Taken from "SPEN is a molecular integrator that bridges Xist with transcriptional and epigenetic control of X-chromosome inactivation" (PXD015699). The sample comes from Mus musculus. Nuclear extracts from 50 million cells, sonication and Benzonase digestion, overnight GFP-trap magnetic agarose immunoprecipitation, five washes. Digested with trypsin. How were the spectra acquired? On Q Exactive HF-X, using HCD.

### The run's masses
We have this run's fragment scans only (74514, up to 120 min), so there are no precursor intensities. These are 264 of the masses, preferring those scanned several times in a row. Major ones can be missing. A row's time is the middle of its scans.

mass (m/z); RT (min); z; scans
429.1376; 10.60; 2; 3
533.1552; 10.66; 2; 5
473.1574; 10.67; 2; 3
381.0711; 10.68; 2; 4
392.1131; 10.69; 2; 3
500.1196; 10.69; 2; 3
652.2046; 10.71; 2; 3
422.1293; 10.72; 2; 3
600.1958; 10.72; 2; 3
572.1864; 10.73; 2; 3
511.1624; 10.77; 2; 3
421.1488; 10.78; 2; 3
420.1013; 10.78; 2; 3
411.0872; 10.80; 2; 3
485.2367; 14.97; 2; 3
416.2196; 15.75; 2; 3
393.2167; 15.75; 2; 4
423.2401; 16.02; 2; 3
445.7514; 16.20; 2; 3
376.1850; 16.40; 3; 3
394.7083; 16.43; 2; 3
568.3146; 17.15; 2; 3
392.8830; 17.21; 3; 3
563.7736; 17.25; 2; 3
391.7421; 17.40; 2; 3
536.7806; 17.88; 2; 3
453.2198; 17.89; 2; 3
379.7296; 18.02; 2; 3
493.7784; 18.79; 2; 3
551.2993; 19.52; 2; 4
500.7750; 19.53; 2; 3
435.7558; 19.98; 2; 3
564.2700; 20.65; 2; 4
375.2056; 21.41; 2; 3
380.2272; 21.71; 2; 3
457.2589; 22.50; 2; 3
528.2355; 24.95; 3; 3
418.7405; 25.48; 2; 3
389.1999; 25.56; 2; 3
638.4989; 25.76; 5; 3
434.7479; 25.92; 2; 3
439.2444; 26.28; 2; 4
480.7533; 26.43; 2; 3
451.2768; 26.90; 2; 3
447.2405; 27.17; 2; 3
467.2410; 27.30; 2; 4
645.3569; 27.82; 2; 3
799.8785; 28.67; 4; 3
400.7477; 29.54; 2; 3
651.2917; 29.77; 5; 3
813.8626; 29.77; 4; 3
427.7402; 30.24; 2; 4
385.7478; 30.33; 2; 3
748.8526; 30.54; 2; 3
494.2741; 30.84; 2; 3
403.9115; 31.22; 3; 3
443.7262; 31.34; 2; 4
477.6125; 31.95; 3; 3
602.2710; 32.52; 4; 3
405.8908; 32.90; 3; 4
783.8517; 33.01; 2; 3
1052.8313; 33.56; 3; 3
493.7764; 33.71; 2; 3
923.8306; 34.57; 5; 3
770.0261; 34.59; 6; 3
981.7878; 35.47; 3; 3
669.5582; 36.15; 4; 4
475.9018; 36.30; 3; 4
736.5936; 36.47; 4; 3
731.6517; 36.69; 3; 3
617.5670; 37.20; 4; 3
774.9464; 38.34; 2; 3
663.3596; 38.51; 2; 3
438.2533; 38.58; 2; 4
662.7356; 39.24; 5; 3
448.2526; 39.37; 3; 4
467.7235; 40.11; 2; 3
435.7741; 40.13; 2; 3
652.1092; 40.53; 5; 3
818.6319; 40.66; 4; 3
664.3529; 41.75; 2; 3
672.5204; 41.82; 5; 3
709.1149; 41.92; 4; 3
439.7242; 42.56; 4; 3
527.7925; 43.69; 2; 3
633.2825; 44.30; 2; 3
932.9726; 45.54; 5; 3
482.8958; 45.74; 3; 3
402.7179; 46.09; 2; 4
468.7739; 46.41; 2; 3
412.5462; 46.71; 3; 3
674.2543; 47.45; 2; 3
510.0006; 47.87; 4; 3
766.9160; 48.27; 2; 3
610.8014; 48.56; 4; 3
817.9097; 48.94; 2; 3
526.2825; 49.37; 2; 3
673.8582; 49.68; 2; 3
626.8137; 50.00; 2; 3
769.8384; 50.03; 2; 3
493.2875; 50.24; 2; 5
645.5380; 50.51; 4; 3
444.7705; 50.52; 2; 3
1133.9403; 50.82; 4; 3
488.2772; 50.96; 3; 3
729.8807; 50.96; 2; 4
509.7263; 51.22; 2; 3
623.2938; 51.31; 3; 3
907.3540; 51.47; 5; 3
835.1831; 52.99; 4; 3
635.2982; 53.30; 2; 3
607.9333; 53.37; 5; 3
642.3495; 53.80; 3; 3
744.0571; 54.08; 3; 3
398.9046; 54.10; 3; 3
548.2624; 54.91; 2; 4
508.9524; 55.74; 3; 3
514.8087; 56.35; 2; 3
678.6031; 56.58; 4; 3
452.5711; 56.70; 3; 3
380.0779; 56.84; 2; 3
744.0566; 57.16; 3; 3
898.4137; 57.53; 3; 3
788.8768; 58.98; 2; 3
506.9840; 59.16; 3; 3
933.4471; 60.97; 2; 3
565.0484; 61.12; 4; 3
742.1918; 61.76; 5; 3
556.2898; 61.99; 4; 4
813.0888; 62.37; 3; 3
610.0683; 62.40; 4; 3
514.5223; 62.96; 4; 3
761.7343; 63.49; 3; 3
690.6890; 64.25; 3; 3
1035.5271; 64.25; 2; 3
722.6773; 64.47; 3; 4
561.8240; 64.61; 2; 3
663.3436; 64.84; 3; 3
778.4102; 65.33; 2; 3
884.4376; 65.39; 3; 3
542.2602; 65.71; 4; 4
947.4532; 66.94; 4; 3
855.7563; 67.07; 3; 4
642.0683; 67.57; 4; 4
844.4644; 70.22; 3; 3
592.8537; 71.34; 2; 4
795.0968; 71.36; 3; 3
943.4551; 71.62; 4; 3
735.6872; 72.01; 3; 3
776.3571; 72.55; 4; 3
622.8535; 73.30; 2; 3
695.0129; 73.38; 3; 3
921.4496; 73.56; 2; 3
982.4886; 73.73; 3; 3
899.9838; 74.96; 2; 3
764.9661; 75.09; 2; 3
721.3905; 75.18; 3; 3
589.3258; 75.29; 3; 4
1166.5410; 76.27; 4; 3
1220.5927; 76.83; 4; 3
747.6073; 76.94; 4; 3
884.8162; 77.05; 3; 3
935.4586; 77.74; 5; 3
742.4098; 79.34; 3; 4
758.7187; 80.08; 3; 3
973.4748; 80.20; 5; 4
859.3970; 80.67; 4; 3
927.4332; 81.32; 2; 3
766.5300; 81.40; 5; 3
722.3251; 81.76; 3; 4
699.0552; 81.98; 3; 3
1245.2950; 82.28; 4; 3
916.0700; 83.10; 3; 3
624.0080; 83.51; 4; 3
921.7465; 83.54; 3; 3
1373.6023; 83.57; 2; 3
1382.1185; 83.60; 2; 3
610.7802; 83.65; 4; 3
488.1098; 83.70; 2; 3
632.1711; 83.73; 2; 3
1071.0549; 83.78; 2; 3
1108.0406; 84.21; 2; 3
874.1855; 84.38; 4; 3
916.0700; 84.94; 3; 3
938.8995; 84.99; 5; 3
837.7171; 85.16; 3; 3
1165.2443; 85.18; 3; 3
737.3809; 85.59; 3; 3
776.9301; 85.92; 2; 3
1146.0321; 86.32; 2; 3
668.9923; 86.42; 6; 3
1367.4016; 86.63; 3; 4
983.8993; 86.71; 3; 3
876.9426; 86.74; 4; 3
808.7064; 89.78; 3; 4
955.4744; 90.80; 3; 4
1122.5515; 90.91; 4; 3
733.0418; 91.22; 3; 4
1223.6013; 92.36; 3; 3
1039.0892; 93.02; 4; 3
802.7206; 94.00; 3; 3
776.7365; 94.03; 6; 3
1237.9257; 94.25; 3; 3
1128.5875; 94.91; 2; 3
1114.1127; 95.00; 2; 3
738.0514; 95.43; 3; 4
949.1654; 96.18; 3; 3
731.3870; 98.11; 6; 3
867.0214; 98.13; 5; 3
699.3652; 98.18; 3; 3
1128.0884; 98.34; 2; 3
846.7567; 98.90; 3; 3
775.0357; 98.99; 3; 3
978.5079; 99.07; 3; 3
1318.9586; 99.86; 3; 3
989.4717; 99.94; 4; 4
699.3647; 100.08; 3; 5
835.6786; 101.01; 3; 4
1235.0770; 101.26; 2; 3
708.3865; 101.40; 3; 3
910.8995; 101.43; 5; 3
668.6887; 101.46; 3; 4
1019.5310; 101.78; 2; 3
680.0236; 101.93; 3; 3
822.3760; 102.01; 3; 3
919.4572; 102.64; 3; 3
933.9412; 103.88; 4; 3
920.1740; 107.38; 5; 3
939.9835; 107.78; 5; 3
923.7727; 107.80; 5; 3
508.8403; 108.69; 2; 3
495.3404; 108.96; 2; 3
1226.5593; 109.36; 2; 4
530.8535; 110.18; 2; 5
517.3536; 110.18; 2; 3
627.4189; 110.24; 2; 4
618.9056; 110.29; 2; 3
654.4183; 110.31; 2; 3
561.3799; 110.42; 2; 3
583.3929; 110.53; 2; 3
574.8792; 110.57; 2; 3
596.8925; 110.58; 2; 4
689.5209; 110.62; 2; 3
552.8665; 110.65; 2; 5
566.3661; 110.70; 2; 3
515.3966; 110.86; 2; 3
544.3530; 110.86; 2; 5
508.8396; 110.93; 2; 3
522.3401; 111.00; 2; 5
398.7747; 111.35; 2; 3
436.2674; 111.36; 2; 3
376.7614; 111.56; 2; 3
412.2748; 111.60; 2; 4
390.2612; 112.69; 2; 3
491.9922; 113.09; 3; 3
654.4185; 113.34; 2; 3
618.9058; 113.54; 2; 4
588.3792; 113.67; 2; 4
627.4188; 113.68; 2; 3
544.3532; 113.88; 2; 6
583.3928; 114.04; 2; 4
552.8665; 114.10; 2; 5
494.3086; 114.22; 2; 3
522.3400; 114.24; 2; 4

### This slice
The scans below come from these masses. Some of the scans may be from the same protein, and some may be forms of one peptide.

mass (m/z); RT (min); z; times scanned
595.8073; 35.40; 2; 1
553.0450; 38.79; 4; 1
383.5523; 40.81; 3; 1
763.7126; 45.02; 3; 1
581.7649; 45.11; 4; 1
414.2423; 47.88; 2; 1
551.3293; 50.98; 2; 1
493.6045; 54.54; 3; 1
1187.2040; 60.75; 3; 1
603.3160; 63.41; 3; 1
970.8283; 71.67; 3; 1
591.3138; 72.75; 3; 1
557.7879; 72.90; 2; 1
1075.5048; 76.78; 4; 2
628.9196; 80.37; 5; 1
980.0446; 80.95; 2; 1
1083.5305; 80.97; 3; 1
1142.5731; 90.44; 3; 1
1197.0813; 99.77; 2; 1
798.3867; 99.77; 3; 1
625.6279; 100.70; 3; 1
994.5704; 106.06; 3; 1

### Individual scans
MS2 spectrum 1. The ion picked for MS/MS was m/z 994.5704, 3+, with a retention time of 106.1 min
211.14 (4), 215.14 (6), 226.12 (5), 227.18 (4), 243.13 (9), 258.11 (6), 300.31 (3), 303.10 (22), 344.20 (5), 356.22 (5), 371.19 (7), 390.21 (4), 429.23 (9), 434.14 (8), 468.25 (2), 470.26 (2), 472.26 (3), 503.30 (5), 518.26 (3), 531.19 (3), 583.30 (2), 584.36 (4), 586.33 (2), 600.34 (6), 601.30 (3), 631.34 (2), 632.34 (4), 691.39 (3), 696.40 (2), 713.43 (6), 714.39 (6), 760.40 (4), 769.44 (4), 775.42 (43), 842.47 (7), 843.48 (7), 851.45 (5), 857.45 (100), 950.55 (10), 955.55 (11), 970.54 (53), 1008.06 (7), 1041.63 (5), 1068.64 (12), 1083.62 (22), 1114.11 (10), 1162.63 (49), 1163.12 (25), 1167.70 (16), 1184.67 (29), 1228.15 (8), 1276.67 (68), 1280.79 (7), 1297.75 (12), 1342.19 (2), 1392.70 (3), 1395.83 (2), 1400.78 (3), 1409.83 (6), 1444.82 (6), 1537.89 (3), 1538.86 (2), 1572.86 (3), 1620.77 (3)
ID: TKEQILELLVLEQFLTILPQEIQSR
Match confidence: 99%
Source protein: Zinc finger protein 263 (Znf263, Q8CF60)
Assigned peaks:
- 857.45: y7
- 970.54: y8
- 1184.67: y10
- 1083.62: y9
- 1167.70: b10
- 1297.75: y11
- 1068.64: b9
- 955.55: b8
- 429.23: y7 2+
- 243.13: internal LE
- 842.47: b7
- 1280.79: b11
- 371.19: internal EQI
- 600.34: b5
- 215.14: internal LT
- 1444.82: y12
- 258.11: internal EQ
- 713.43: b6
- 714.39: y12-NH3 2+
- 1409.83: b12
- 226.12: internal PQ
- 503.30: y4
- 356.22: internal ILE
- 760.40: y6
- 769.44: b13 2+
- 584.36: b10 2+
- 211.14: internal LP
- 227.18: internal IL
- 632.34: y5
- 390.21: y3
- 1572.86: y13
- 1537.89: b13
- 470.26: internal VLEQ
- 468.25: internal LPQE
- 696.40: b6-NH3

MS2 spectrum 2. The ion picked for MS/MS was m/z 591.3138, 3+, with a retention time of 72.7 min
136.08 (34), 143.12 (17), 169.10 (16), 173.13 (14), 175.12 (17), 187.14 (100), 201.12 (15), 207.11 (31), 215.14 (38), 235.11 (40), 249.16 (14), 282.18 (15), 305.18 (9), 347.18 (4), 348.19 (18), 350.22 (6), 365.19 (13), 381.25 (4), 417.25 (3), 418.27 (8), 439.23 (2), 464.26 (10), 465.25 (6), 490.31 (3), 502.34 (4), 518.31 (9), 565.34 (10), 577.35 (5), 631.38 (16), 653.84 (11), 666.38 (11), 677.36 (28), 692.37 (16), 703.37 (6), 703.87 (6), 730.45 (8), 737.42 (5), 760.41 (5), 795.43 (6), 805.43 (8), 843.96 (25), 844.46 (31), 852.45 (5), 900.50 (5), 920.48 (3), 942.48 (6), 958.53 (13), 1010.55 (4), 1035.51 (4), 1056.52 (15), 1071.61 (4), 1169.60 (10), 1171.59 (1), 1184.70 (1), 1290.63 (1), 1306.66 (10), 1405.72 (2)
ID: NLHVIDLDDATFLSAK
Match confidence: 99%
Source protein: ARL14 effector protein (Arl14ep, Q8BIX3)
Assigned peaks:
- 692.37: b6
- 201.12: y2-NH3
- 365.19: b3
- 666.38: y6
- 464.26: b4
- 565.34: y5
- 305.18: y3
- 418.27: y4
- 737.42: y7
- 852.45: y8
- 577.35: b5
- 347.18: b3-H2O
- 1035.51: b9
- 920.48: b8
Probable co-eluting peptide: TLAYLLPAIVHINHQPYLER/4 at m/z 591.08, with y1 175.12, b2 215.14, y3 417.25, y5 677.36, y7 942.48, y8 1056.52, y9 1169.60, y10 1306.66

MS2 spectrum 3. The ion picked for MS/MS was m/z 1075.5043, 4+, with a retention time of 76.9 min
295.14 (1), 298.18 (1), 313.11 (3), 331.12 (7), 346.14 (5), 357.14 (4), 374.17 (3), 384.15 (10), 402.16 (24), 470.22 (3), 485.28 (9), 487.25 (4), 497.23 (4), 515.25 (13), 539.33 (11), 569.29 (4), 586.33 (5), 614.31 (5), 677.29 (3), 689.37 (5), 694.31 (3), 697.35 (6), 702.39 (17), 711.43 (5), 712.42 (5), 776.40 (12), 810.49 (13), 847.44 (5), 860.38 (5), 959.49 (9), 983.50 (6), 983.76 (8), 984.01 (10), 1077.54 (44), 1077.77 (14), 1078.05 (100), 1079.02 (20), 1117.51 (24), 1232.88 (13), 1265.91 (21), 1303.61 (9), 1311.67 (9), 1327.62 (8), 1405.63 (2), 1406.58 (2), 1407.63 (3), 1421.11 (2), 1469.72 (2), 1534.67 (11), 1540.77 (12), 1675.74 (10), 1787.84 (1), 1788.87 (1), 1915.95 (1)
ID: not identified

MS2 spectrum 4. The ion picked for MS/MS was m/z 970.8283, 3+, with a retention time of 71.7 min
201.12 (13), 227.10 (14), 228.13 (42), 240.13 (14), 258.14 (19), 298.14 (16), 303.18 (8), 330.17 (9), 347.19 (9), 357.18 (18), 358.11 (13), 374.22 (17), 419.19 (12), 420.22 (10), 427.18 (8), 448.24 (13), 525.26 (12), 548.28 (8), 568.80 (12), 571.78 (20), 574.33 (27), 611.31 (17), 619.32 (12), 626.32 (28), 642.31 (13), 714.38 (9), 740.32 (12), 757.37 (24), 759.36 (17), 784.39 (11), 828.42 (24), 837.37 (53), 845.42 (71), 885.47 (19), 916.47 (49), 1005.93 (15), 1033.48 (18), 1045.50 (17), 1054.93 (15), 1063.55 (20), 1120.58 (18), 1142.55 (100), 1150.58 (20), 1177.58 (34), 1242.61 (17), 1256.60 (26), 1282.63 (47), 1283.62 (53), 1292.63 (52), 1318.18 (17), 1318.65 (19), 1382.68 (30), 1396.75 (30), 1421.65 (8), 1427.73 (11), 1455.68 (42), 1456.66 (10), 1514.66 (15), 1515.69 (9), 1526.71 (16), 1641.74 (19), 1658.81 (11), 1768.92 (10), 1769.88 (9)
ID: VQELKDKLSELLEENPEAPEAQSWK
Match confidence: 99%
Source protein: Dystonin (Dst, Q91ZU6)
Assigned peaks:
- 1142.55: y10
- 845.42: y7
- 916.47: y8
- 228.13: b2
- 1382.68: b24 2+
- 1256.60: y11
- 571.78: y10 2+
- 357.18: b3
- 1045.50: y9
- 298.14: internal PEA
- 1514.66: y13
- 619.32: y5
- 420.22: y3
- 1768.92: b15
- 330.17: internal LSE
- 427.18: internal EAPE
- 548.28: y4

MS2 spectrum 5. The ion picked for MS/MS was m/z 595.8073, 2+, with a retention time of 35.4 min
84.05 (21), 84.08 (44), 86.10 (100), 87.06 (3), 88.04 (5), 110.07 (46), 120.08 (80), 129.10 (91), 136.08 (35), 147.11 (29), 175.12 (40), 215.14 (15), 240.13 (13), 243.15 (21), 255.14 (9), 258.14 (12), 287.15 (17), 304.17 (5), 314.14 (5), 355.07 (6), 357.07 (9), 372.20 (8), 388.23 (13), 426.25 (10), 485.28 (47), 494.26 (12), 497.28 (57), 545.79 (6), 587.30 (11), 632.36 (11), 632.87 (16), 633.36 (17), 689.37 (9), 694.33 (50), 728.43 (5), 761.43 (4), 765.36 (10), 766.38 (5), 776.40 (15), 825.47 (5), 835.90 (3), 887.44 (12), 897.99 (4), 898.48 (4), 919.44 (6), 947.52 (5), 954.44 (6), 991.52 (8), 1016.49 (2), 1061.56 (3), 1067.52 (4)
ID: FRFQDAPGPR
Match confidence: 99%
Source protein: Zinc finger protein 263 (Znf263, Q8CF60)
Assigned peaks:
- 120.08: imm F
- 497.28: y5
- 694.33: b5
- 175.12: y1
- 84.05: imm Q-NH3
- 287.15: b2-NH3
- 887.44: y8
- 765.36: b6
- 426.25: y4
- 255.14: y2-NH3
- 919.44: b8
- 304.17: b2
- 88.04: imm D
- 1016.49: b9

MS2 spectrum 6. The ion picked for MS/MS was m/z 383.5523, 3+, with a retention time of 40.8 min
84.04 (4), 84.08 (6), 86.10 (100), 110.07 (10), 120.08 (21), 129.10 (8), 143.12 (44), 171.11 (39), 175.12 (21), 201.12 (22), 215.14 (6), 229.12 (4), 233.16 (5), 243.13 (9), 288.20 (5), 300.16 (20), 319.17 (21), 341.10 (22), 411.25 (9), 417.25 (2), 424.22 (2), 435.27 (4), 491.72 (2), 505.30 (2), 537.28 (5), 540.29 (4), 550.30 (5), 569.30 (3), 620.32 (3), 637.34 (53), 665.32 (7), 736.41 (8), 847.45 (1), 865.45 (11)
ID: IGIEVPEHVR
Match confidence: 99%
Source protein: Alanine- and arginine-rich domain-containing protein (Aard, Q811W1)
Assigned peaks:
- 86.10: imm L/I
- 637.34: y5
- 143.12: a2
- 171.11: b2
- 201.12: internal EV-CO
- 319.17: y5 2+
- 175.12: y1
- 300.16: internal GIE
- 865.45: y7
- 110.07: imm H
- 243.13: internal IE
- 411.25: y3
- 736.41: y6
- 215.14: internal IE-CO
- 229.12: internal EV
- 540.29: y4
- 84.04: imm E-H2O
- 620.32: y5-NH3
- 424.22: y7-H2O 2+
- 847.45: y7-H2O

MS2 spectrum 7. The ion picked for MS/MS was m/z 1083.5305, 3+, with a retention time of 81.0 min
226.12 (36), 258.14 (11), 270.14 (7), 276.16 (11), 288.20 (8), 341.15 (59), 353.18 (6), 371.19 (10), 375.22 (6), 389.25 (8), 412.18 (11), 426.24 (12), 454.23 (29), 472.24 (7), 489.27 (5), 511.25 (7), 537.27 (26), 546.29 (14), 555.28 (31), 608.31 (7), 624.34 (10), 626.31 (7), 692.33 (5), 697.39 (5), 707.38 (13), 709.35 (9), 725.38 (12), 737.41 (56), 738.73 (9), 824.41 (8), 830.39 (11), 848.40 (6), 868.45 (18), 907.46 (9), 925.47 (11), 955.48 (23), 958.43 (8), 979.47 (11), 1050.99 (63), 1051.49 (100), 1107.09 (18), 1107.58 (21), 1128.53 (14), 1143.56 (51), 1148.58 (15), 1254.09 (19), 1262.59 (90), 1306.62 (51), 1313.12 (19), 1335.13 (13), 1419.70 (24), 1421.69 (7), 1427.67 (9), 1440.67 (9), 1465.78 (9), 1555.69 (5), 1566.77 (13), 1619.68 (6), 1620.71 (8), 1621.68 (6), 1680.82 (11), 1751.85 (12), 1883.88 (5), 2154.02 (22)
ID: VAPQDLTPTATPSSMANFLYSTSMPNHTIR
Match confidence: 99%
Source protein: General transcription factor II-I repeat domain-containing protein 1 (Gtf2ird1, Q9JI57)
Assigned peaks:
- 1262.59: y23 2+
- 341.15: internal PQD
- 737.41: y6
- 1306.62: y11
- 1143.56: y10
- 226.12: internal PQ
- 555.28: internal PQDLT
- 454.23: internal PQDL
- 1419.70: y12
- 955.48: y8
- 2154.02: y19
- 1313.12: y24 2+
- 1254.09: y23-NH3 2+
- 868.45: y7
- 707.38: b7-H2O
- 1566.77: y13
- 725.38: b7
- 1751.85: y15
- 1680.82: y14
- 412.18: internal APQD
- 624.34: b6
- 371.19: internal TPTA
- 389.25: y3
- 288.20: y2
- 270.14: internal PTA
- 511.25: b5
- 697.39: a7

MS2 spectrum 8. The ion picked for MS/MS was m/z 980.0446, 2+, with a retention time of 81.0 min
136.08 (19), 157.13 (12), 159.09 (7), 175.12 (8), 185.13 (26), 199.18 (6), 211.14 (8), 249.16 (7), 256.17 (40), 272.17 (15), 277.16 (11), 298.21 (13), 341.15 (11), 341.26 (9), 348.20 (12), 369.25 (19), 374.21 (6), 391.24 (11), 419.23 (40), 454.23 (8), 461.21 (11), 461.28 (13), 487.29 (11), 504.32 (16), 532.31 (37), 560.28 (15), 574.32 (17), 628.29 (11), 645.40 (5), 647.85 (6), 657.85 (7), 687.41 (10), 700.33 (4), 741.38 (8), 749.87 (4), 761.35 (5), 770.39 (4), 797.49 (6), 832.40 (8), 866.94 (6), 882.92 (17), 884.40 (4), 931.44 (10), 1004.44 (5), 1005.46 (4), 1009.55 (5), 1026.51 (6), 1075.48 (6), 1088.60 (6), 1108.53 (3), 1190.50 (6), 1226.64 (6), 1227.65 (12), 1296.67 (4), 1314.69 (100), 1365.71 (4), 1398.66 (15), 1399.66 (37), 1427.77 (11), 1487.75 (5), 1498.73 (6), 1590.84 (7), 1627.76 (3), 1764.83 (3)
ID: IAALYIPESSQVIGLDAAK
Match confidence: 90%
Source protein: Dystonin (Dst, Q91ZU6)
Assigned peaks:
- 1314.69: y13
- 256.17: b3
- 419.23: internal AALY
- 532.31: b5
- 185.13: b2
- 369.25: b4
- 136.08: imm Y
- 574.32: y6
- 504.32: a5
- 461.28: internal ALYI
- 157.13: a2
- 487.29: internal LYIP
- 1427.77: y14
- 277.16: internal LY
- 687.41: y7
- 341.26: a4
- 211.14: internal IP
- 1590.84: y15
- 249.16: internal LY-CO
- 657.85: y13 2+
- 374.21: internal YIP
- 1088.60: y11
- 645.40: b6
- 1296.67: y13-H2O

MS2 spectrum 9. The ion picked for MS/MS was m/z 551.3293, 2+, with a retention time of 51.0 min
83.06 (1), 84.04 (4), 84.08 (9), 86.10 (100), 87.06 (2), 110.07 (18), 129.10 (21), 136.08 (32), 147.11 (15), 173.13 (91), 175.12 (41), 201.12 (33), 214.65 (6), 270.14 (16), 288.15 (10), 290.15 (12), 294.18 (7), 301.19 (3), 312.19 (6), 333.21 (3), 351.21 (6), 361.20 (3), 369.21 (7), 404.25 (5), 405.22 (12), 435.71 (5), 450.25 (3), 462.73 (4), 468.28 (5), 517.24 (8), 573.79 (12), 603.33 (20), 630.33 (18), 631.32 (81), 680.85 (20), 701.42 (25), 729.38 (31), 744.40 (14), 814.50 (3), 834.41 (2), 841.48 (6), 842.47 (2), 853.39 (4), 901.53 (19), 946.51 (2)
ID: TVSLPTVAVSK
Match confidence: 99%
Source protein: Zinc finger CCCH domain-containing protein 11A (Zc3h11a, Q6NZF1)
Assigned peaks:
- 86.10: imm L/I
- 173.13: a2
- 201.12: b2
- 701.42: y7
- 129.10: y1-H2O
- 901.53: y9
- 270.14: b3-H2O
- 147.11: y1
- 288.15: b3
- 84.08: imm K-NH3
- 369.21: internal PTVA
- 294.18: internal LPT-H2O
- 312.19: internal LPT
- 351.21: y7 2+
- 404.25: y4
- 468.28: internal PTVAV
- 333.21: y3
- 814.50: y8

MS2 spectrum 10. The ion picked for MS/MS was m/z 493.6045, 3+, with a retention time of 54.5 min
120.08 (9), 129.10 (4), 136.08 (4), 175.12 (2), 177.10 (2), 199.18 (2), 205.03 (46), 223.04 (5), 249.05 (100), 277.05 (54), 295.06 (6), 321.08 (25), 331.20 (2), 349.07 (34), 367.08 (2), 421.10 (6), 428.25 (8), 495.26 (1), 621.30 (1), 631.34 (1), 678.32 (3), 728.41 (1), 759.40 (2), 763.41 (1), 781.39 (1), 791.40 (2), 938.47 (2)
ID: SRYVDGLFLPPSK
Match confidence: 90%
Source protein: Zinc finger CCCH domain-containing protein 11A (Zc3h11a, Q6NZF1)
Assigned peaks:
- 120.08: imm F
- 428.25: y4
- 136.08: imm Y
- 129.10: y1-H2O
- 678.32: b6
- 791.40: b7
- 331.20: y3
- 938.47: b8
- 763.41: a7
- 621.30: b5

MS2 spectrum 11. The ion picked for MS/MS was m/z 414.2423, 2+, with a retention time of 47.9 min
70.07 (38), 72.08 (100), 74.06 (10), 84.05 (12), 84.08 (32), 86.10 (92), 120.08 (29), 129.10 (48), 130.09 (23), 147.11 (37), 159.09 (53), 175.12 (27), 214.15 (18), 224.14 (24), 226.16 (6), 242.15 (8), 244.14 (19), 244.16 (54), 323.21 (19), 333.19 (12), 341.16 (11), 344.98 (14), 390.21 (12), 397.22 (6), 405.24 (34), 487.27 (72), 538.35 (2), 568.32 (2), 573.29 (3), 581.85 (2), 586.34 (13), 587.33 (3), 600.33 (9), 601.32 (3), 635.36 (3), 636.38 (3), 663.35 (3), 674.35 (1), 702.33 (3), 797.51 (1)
ID: QLVPGWK
Match confidence: 99%
Source protein: ARL14 effector protein (Arl14ep, Q8BIX3)
Assigned peaks:
- 72.08: imm V
- 86.10: imm L/I
- 487.27: y4
- 159.09: imm W
- 129.10: y1-H2O
- 70.07: imm P
- 147.11: y1
- 405.24: prec-H2O 2+
- 84.08: imm K-NH3
- 224.14: b2-H2O
- 130.09: y1-NH3
- 323.21: b3-H2O
- 244.14: y4 2+
- 214.15: a2
- 586.34: y5
- 84.05: imm Q-NH3
- 333.19: y2
- 390.21: y3
- 341.16: internal PGW
- 242.15: b2

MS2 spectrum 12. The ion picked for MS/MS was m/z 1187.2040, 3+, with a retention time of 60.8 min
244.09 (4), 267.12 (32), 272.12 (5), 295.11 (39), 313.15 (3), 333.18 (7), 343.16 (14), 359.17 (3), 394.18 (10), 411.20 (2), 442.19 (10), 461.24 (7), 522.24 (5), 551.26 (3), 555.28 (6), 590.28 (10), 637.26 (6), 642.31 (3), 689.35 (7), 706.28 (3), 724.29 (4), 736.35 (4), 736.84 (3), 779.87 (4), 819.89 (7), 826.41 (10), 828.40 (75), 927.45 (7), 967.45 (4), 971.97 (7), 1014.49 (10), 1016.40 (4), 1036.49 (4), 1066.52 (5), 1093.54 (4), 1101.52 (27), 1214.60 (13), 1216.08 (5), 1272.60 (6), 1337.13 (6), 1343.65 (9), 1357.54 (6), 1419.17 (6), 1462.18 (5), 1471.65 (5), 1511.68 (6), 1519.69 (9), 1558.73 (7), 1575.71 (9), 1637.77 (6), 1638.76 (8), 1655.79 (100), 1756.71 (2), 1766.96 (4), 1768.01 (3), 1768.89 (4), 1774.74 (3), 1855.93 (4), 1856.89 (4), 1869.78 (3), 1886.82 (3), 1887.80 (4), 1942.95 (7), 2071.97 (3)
ID: YMVQDSYENSGTLESSIPSQE(me)VSSTHVEQGEK
Match confidence: 40%
Source protein: Zinc finger protein 263 (Znf263, Q8CF60), if the peptide is right
Assigned peaks:
- 1655.79: y15
- 828.40: y15 2+
- 295.11: b2
- 267.12: a2
- 1101.52: y10
- 343.16: internal VQD
- 826.41: y7
- 1014.49: y9
- 394.18: b3
- 590.28: y5
- 1343.65: y12
- 1519.69: y28 2+
- 1638.76: y15-NH3
- 461.24: y4
- 927.45: y8
- 1558.73: y14
- 333.18: y3
- 1942.95: y18
- 819.89: y15-NH3 2+
- 971.97: y18 2+
- 689.35: y6
- 1637.77: y15-H2O
- 555.28: internal PSQE(me)V
- 1272.60: y24 2+
- 1357.54: b12-H2O
- 637.26: b5
- 1337.13: y25 2+
- 1462.18: y27 2+
- 522.24: b4
- 272.12: internal QE(me)
- 1036.49: y19 2+
- 779.87: y14 2+
- 1016.40: b8
- 244.09: internal QD
- 724.29: b6
- 1887.80: b17-NH3
- 313.15: internal PSQ
- 551.26: y10 2+
- 706.28: b6-H2O
- 2071.97: y19
- 359.17: internal MVQ
- 1886.82: b17-H2O
- 642.31: internal PSQE(me)VS

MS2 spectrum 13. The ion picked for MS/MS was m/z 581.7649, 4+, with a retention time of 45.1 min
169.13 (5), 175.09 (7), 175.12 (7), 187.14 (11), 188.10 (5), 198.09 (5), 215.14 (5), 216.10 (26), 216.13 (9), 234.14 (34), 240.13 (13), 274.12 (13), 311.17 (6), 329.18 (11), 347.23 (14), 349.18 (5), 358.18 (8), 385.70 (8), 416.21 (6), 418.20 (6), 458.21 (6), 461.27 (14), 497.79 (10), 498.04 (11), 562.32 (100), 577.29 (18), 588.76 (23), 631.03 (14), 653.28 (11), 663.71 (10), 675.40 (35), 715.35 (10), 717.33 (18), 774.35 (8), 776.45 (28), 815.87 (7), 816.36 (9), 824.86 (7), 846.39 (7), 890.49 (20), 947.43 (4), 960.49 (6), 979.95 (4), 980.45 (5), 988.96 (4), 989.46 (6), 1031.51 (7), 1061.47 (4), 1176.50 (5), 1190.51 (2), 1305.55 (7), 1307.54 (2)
ID: IDGKCCKVCPEEPPSQNFDSK
Match confidence: 60%
Source protein: Chordin-like protein 1 (Chrdl1, Q920C1), if the peptide is right
Assigned peaks:
- 234.14: y2
- 588.76: b11 2+
- 653.28: b12 2+
- 216.13: y2-H2O
- 1305.55: b12
- 175.09: y3 2+
- 349.18: y3
- 1176.50: b11

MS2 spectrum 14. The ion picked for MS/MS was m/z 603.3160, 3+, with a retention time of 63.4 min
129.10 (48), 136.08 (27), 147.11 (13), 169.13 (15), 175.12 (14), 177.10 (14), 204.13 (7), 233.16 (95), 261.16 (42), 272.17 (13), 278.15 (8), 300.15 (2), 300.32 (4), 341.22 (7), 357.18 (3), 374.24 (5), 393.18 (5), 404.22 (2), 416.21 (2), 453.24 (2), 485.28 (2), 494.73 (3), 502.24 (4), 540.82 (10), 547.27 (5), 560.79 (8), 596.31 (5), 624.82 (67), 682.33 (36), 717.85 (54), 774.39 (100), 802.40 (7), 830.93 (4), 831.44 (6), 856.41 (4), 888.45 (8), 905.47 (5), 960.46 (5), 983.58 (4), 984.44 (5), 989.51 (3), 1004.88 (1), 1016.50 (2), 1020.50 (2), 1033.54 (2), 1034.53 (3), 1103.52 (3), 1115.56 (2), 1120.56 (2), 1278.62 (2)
ID: FILADGASQGMAAFRPR
Match confidence: 99%
Source protein: Dystonin (Dst, Q91ZU6)
Assigned peaks:
- 774.39: y15 2+
- 233.16: a2
- 624.82: y12 2+
- 717.85: y14 2+
- 261.16: b2
- 682.33: y13 2+
- 175.12: y1
- 272.17: y2
- 560.79: y10 2+
- 888.45: y8-NH3
- 374.24: b3
- 596.31: y11 2+
- 905.47: y8
- 830.93: y16 2+
- 357.18: internal LADG
- 300.15: internal LAD
- 453.24: y8 2+
- 1120.56: y10
- 1033.54: y9

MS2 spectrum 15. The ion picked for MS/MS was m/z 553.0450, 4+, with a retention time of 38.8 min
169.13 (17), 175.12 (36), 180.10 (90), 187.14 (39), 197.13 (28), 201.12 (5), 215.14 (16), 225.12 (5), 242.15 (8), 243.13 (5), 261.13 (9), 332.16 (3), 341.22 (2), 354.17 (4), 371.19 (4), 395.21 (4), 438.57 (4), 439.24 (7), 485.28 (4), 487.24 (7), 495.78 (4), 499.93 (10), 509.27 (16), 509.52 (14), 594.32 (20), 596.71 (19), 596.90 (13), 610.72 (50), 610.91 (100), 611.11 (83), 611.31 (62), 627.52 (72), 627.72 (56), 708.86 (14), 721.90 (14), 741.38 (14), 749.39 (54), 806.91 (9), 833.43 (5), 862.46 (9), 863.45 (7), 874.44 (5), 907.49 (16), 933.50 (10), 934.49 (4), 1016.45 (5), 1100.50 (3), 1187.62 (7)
ID: LQELLDPSPQRDSQAVKER
Match confidence: 90%
Source protein: Zinc finger protein 263 (Znf263, Q8CF60)
Assigned peaks:
- 749.39: y13 2+
- 175.12: y1
- 499.93: y13 3+
- 806.91: y14 2+
- 242.15: b2
- 863.45: y15 2+
- 225.12: b2-NH3
- 438.57: y11 3+
- 371.19: b3
- 354.17: b3-NH3

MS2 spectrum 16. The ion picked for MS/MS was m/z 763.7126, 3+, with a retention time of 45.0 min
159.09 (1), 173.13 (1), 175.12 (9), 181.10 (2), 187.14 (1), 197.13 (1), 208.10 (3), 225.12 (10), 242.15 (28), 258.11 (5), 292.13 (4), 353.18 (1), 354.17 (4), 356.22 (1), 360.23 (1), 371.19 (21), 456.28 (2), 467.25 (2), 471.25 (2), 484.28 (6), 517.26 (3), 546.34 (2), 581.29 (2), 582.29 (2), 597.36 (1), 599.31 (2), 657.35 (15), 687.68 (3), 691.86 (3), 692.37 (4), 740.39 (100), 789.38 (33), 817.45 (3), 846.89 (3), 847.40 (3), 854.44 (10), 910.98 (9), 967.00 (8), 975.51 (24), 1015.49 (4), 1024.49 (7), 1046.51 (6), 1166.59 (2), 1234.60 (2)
Relative to scan 15, the neutral mass is about 79.97 Da heavier. Shared peaks include that scan's b2, b3 and y1. Shifted by that mass, divided by the ion's charge: scan 15's y13 2+ to 789.38, y14 2+ to 846.89.
ID: LQELLDPS(ph)PQRDSQAVKER
Match confidence: 95%
Source protein: Zinc finger protein 263 (Znf263, Q8CF60)
Assigned peaks:
- 740.39: y13-H3PO4 2+
- 789.38: y13 2+
- 242.15: b2
- 975.51: b9-H3PO4
- 371.19: b3
- 657.35: y11 2+
- 225.12: b2-NH3
- 854.44: y15-H3PO4 2+
- 175.12: y1
- 910.98: y16-H3PO4 2+
- 1024.49: y17 2+
- 484.28: b4
- 258.11: internal QE
- 1015.49: y17-H2O 2+
- 354.17: b3-NH3
- 691.86: y12-H3PO4 2+
- 817.45: y7
- 846.89: y14 2+
- 467.25: b4-NH3
- 456.28: a4
- 471.25: internal ELLD
- 597.36: b5
- 356.22: internal ELL
- 353.18: b3-H2O

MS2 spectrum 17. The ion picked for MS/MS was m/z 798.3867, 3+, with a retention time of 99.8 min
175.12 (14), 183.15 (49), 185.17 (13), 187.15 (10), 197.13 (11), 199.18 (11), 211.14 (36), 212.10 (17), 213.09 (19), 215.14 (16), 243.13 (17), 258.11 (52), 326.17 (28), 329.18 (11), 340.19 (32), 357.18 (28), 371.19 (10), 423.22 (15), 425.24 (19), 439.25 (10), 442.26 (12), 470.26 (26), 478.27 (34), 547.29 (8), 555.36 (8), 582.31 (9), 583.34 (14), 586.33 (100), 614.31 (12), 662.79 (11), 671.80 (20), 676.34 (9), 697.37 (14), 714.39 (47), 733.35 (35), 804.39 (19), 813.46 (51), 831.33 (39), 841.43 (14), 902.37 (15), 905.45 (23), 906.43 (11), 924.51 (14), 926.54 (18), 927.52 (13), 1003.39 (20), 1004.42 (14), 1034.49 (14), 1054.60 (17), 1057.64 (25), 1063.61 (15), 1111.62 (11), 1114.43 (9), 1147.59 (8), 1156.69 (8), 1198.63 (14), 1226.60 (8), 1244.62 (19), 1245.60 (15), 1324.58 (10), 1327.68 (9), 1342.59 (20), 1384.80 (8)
ID: GAEVLLEEPLPLETAGES(ph)PSFK
Match confidence: 98%
Source protein: Zinc finger protein 263 (Znf263, Q8CF60)
Assigned peaks:
- 258.11: b3
- 831.33: y7
- 733.35: y7-H3PO4
- 478.27: y4
- 340.19: internal EPL
- 357.18: b4
- 470.26: b5
- 905.45: y9-H3PO4
- 1342.59: y12
- 671.80: y12 2+
- 804.39: y8-H3PO4
- 1244.62: y12-H3PO4
- 902.37: y8
- 1034.49: y10-H3PO4
- 841.43: b8
- 442.26: a5
- 329.18: a4
- 662.79: y12-H2O 2+
- 1324.58: y12-H2O
- 547.29: y5-H3PO4

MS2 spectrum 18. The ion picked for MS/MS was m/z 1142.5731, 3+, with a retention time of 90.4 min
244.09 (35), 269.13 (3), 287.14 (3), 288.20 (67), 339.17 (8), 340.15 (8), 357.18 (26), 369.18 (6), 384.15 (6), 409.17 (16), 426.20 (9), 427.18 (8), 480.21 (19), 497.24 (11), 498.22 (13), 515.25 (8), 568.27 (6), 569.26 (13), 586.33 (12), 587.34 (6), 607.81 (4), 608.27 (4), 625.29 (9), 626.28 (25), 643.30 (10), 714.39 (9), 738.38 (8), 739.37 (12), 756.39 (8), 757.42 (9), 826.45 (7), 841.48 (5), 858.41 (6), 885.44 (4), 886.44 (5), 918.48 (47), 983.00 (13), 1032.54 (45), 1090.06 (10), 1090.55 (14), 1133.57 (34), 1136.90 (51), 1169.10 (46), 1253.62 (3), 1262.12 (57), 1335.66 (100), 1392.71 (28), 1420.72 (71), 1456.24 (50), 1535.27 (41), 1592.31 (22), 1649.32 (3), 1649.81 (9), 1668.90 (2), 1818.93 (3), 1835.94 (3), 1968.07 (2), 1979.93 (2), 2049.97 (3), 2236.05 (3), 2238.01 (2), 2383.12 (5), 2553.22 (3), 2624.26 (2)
ID: QDLSAAGIFWASDVEPSPLNLSSGPEPTRDIR
Match confidence: 99%
Source protein: Widely-interspaced zinc finger motifs (Wiz, F6ZBR8)
Assigned peaks:
- 1335.66: y24 2+
- 1420.72: y26 2+
- 288.20: y2
- 1262.12: y23 2+
- 1136.90: prec-NH3 3+
- 1456.24: y27 2+
- 918.48: y17 2+
- 1169.10: y22 2+
- 1032.54: y19 2+
- 1535.27: y29 2+
- 244.09: b2
- 1133.57: y21 2+
- 357.18: b3
- 626.28: b7-NH3
- 569.26: b6-NH3
- 498.22: b5-NH3
- 983.00: y18 2+
- 739.37: b8-NH3
- 497.24: b5-H2O
- 1090.06: y20 2+
- 643.30: b7
- 625.29: b7-H2O
- 426.20: b4-H2O
- 1649.81: y31 2+ isotope
- 756.39: b8
- 427.18: b4-NH3
- 340.15: b3-NH3
- 738.38: b8-H2O
- 515.25: b5
- 339.17: b3-H2O
- 826.45: y15 2+
- 568.27: b6-H2O
- 886.44: b9-NH3
- 607.81: y11 2+
- 885.44: b9-H2O
- 1253.62: y23-NH3 2+
- 1649.32: y31 2+
- 287.14: internal SAAG
- 1818.93: y17-NH3

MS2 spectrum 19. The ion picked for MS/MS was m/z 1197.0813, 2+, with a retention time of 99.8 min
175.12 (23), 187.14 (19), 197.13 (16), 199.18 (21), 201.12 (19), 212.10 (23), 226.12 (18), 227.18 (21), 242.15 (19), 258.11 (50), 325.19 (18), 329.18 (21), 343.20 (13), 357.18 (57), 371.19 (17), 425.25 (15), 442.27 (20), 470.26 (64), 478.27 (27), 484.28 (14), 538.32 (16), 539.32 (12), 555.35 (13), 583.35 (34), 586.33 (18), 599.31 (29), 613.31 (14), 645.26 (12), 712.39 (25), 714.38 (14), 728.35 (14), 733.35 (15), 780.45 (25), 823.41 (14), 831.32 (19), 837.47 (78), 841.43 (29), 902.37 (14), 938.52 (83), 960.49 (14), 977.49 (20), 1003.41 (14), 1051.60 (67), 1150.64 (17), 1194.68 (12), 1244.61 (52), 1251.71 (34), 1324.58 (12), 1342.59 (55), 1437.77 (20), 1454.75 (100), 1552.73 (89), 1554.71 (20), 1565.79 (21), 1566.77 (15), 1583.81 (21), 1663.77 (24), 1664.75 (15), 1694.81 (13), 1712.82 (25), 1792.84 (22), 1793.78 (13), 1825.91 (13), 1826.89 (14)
The same neutral mass as scan 17, at another charge and at about the same time. The peaks in common include that scan's b3, b4, b5, b8, y4, y7, y8 and y12.
ID: GAEVLLEEPLPLETAGES(ph)PSFK
Match confidence: 98%
Source protein: Zinc finger protein 263 (Znf263, Q8CF60)
Assigned peaks:
- 1454.75: y14-H3PO4
- 1552.73: y14
- 470.26: b5
- 357.18: b4
- 1342.59: y12
- 1244.61: y12-H3PO4
- 258.11: b3
- 583.35: b6
- 841.43: b8
- 478.27: y4
- 1712.82: y16-H3PO4
- 712.39: b7
- 1663.77: y15-H2O
- 199.18: internal LL-CO
- 1583.81: y15-H3PO4
- 329.18: a4
- 227.18: internal LL
- 442.27: a5
- 831.32: y7
- 1664.75: y15-NH3
- 733.35: y7-H3PO4
- 902.37: y8
- 728.35: y13 2+
- 1003.41: y9
- 555.35: a6
- 1793.78: y16-NH3
- 1825.91: y17-H3PO4
- 645.26: y5
- 1324.58: y12-H2O

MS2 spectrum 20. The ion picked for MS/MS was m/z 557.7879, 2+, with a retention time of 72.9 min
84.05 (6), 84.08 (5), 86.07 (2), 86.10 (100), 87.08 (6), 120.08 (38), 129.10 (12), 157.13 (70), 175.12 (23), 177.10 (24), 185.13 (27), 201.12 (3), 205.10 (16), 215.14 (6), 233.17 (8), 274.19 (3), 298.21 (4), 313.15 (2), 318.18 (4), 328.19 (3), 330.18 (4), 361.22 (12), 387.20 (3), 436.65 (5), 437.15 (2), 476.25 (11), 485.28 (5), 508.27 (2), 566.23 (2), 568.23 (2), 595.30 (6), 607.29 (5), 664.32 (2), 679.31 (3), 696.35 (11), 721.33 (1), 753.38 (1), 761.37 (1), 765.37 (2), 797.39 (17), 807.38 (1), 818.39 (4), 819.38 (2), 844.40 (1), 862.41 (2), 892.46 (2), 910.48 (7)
ID: GFLTTSFWR
Match confidence: 99%
Source protein: mRNA export factor GLE1 (Gle1, Q8R322)
Assigned peaks:
- 86.10: imm L/I
- 120.08: imm F
- 177.10: a2
- 175.12: y1
- 797.39: y6
- 205.10: b2
- 696.35: y5
- 910.48: y7
- 595.30: y4
- 215.14: internal LT
- 318.18: b3
- 508.27: y3
- 892.46: y7-H2O

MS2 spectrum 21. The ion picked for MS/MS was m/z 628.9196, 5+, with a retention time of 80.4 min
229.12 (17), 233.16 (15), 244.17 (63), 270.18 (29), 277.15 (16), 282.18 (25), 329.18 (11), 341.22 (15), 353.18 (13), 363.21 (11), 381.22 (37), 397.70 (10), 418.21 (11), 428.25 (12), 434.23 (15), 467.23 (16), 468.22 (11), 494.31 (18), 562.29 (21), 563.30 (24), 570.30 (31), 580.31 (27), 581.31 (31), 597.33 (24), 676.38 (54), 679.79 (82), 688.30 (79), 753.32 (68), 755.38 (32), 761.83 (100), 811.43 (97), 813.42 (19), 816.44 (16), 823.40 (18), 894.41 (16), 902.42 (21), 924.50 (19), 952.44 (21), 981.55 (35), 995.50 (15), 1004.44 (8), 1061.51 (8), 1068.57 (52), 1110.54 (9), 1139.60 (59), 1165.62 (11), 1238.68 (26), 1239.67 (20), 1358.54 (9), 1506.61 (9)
ID: QGEEEVASHHEAAFPIAVVASGIWMLHPK
Match confidence: 90%
Source protein: mRNA export factor GLE1 (Gle1, Q8R322)
Assigned peaks:
- 761.83: b14 2+
- 811.43: y6
- 679.79: b13-NH3 2+
- 688.30: b13 2+
- 753.32: b14-NH3 2+
- 244.17: y2
- 1139.60: y10
- 1068.57: y9
- 381.22: y3
- 981.55: y8
- 570.30: y10 2+
- 270.18: internal AVV
- 1238.68: y11
- 282.18: internal PIA
- 902.42: b17 2+
- 924.50: y7
- 494.31: y4
- 229.12: internal EV
- 341.22: internal AVVA
- 329.18: internal ASGI
- 397.70: y6-NH3 2+
- 1358.54: b13-NH3

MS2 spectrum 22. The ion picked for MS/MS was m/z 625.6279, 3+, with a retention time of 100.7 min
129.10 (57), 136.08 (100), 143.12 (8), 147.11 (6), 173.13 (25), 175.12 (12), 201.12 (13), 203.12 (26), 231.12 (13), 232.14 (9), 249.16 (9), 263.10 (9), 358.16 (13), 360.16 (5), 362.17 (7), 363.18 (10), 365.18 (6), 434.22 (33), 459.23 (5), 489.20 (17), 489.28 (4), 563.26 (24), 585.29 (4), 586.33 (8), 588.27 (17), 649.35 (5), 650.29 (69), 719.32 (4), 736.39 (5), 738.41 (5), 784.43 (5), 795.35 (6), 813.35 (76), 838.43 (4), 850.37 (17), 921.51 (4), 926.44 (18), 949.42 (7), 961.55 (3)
ID: MVEEVFDVLYSEAMGR
Match confidence: 99%
Source protein: General transcription factor II-I repeat domain-containing protein 1 (Gtf2ird1, Q9JI57)
Assigned peaks:
- 136.08: imm Y
- 813.35: y7
- 650.29: y6
- 434.22: y4
- 203.12: a2
- 563.26: y5
- 926.44: y8
- 489.20: b4
- 850.37: b7
- 588.27: b5
- 358.16: internal VEE
- 231.12: b2
- 175.12: y1
- 363.18: y3
- 263.10: internal FD
- 232.14: y2
- 362.17: internal VFD
- 949.42: b8
- 795.35: y7-H2O
- 360.16: b3

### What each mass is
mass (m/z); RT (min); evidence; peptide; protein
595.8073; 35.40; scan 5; FRFQDAPGPR; Znf263
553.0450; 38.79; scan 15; LQELLDPSPQRDSQAVKER; Znf263
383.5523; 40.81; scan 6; IGIEVPEHVR; Aard
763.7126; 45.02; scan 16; LQELLDPS(ph)PQRDSQAVKER; Znf263
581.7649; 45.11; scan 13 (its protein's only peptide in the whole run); IDGKCCKVCPEEPPSQNFDSK (uncertain); Chrdl1, if the peptide is right (rests on one peptide)
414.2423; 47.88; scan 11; QLVPGWK; Arl14ep
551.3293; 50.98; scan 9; TVSLPTVAVSK; Zc3h11a
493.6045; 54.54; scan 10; SRYVDGLFLPPSK; Zc3h11a
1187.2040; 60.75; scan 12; YMVQDSYENSGTLESSIPSQE(me)VSSTHVEQGEK (only a guess); Znf263, if the peptide is right
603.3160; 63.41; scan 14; FILADGASQGMAAFRPR; Dst
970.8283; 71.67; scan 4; VQELKDKLSELLEENPEAPEAQSWK; Dst
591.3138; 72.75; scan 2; NLHVIDLDDATFLSAK; Arl14ep
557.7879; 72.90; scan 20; GFLTTSFWR; Gle1
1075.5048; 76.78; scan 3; not assigned; -
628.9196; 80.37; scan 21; QGEEEVASHHEAAFPIAVVASGIWMLHPK; Gle1
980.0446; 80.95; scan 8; IAALYIPESSQVIGLDAAK; Dst
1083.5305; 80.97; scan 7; VAPQDLTPTATPSSMANFLYSTSMPNHTIR; Gtf2ird1
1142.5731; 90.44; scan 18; QDLSAAGIFWASDVEPSPLNLSSGPEPTRDIR; Wiz
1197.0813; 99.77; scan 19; GAEVLLEEPLPLETAGES(ph)PSFK; Znf263
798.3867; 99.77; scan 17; GAEVLLEEPLPLETAGES(ph)PSFK; Znf263
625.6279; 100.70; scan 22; MVEEVFDVLYSEAMGR; Gtf2ird1
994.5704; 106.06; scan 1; TKEQILELLVLEQFLTILPQEIQSR; Znf263

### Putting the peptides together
- Scans 1, 5, 15, 16, 17 and 19: 4 peptides of Zinc finger protein 263 (Znf263, Q8CF60). These scans cover residues 49-58, 78-102, 138-159 and 173-191 of its 680 residues. Scan 12 may belong here too.
- Scans 2 and 11: 2 peptides of ARL14 effector protein (Arl14ep, Q8BIX3). These scans cover residues 88-103 and 107-113 of its 276 residues.
- Scans 4, 8 and 14: 3 peptides of Dystonin (Dst, Q91ZU6). These scans cover residues 1894-1912, 4503-4527 and 7210-7226 of its 7393 residues.
- Scans 7 and 22: 2 peptides of General transcription factor II-I repeat domain-containing protein 1 (Gtf2ird1, Q9JI57). These scans cover residues 131-146 and 239-268 of its 1104 residues.
- Scans 9 and 10: 2 peptides of Zinc finger CCCH domain-containing protein 11A (Zc3h11a, Q6NZF1). These scans cover residues 87-99 and 419-429 of its 792 residues.
- Scans 20 and 21: 2 peptides of mRNA export factor GLE1 (Gle1, Q8R322). These scans cover residues 488-516 and 690-698 of its 699 residues.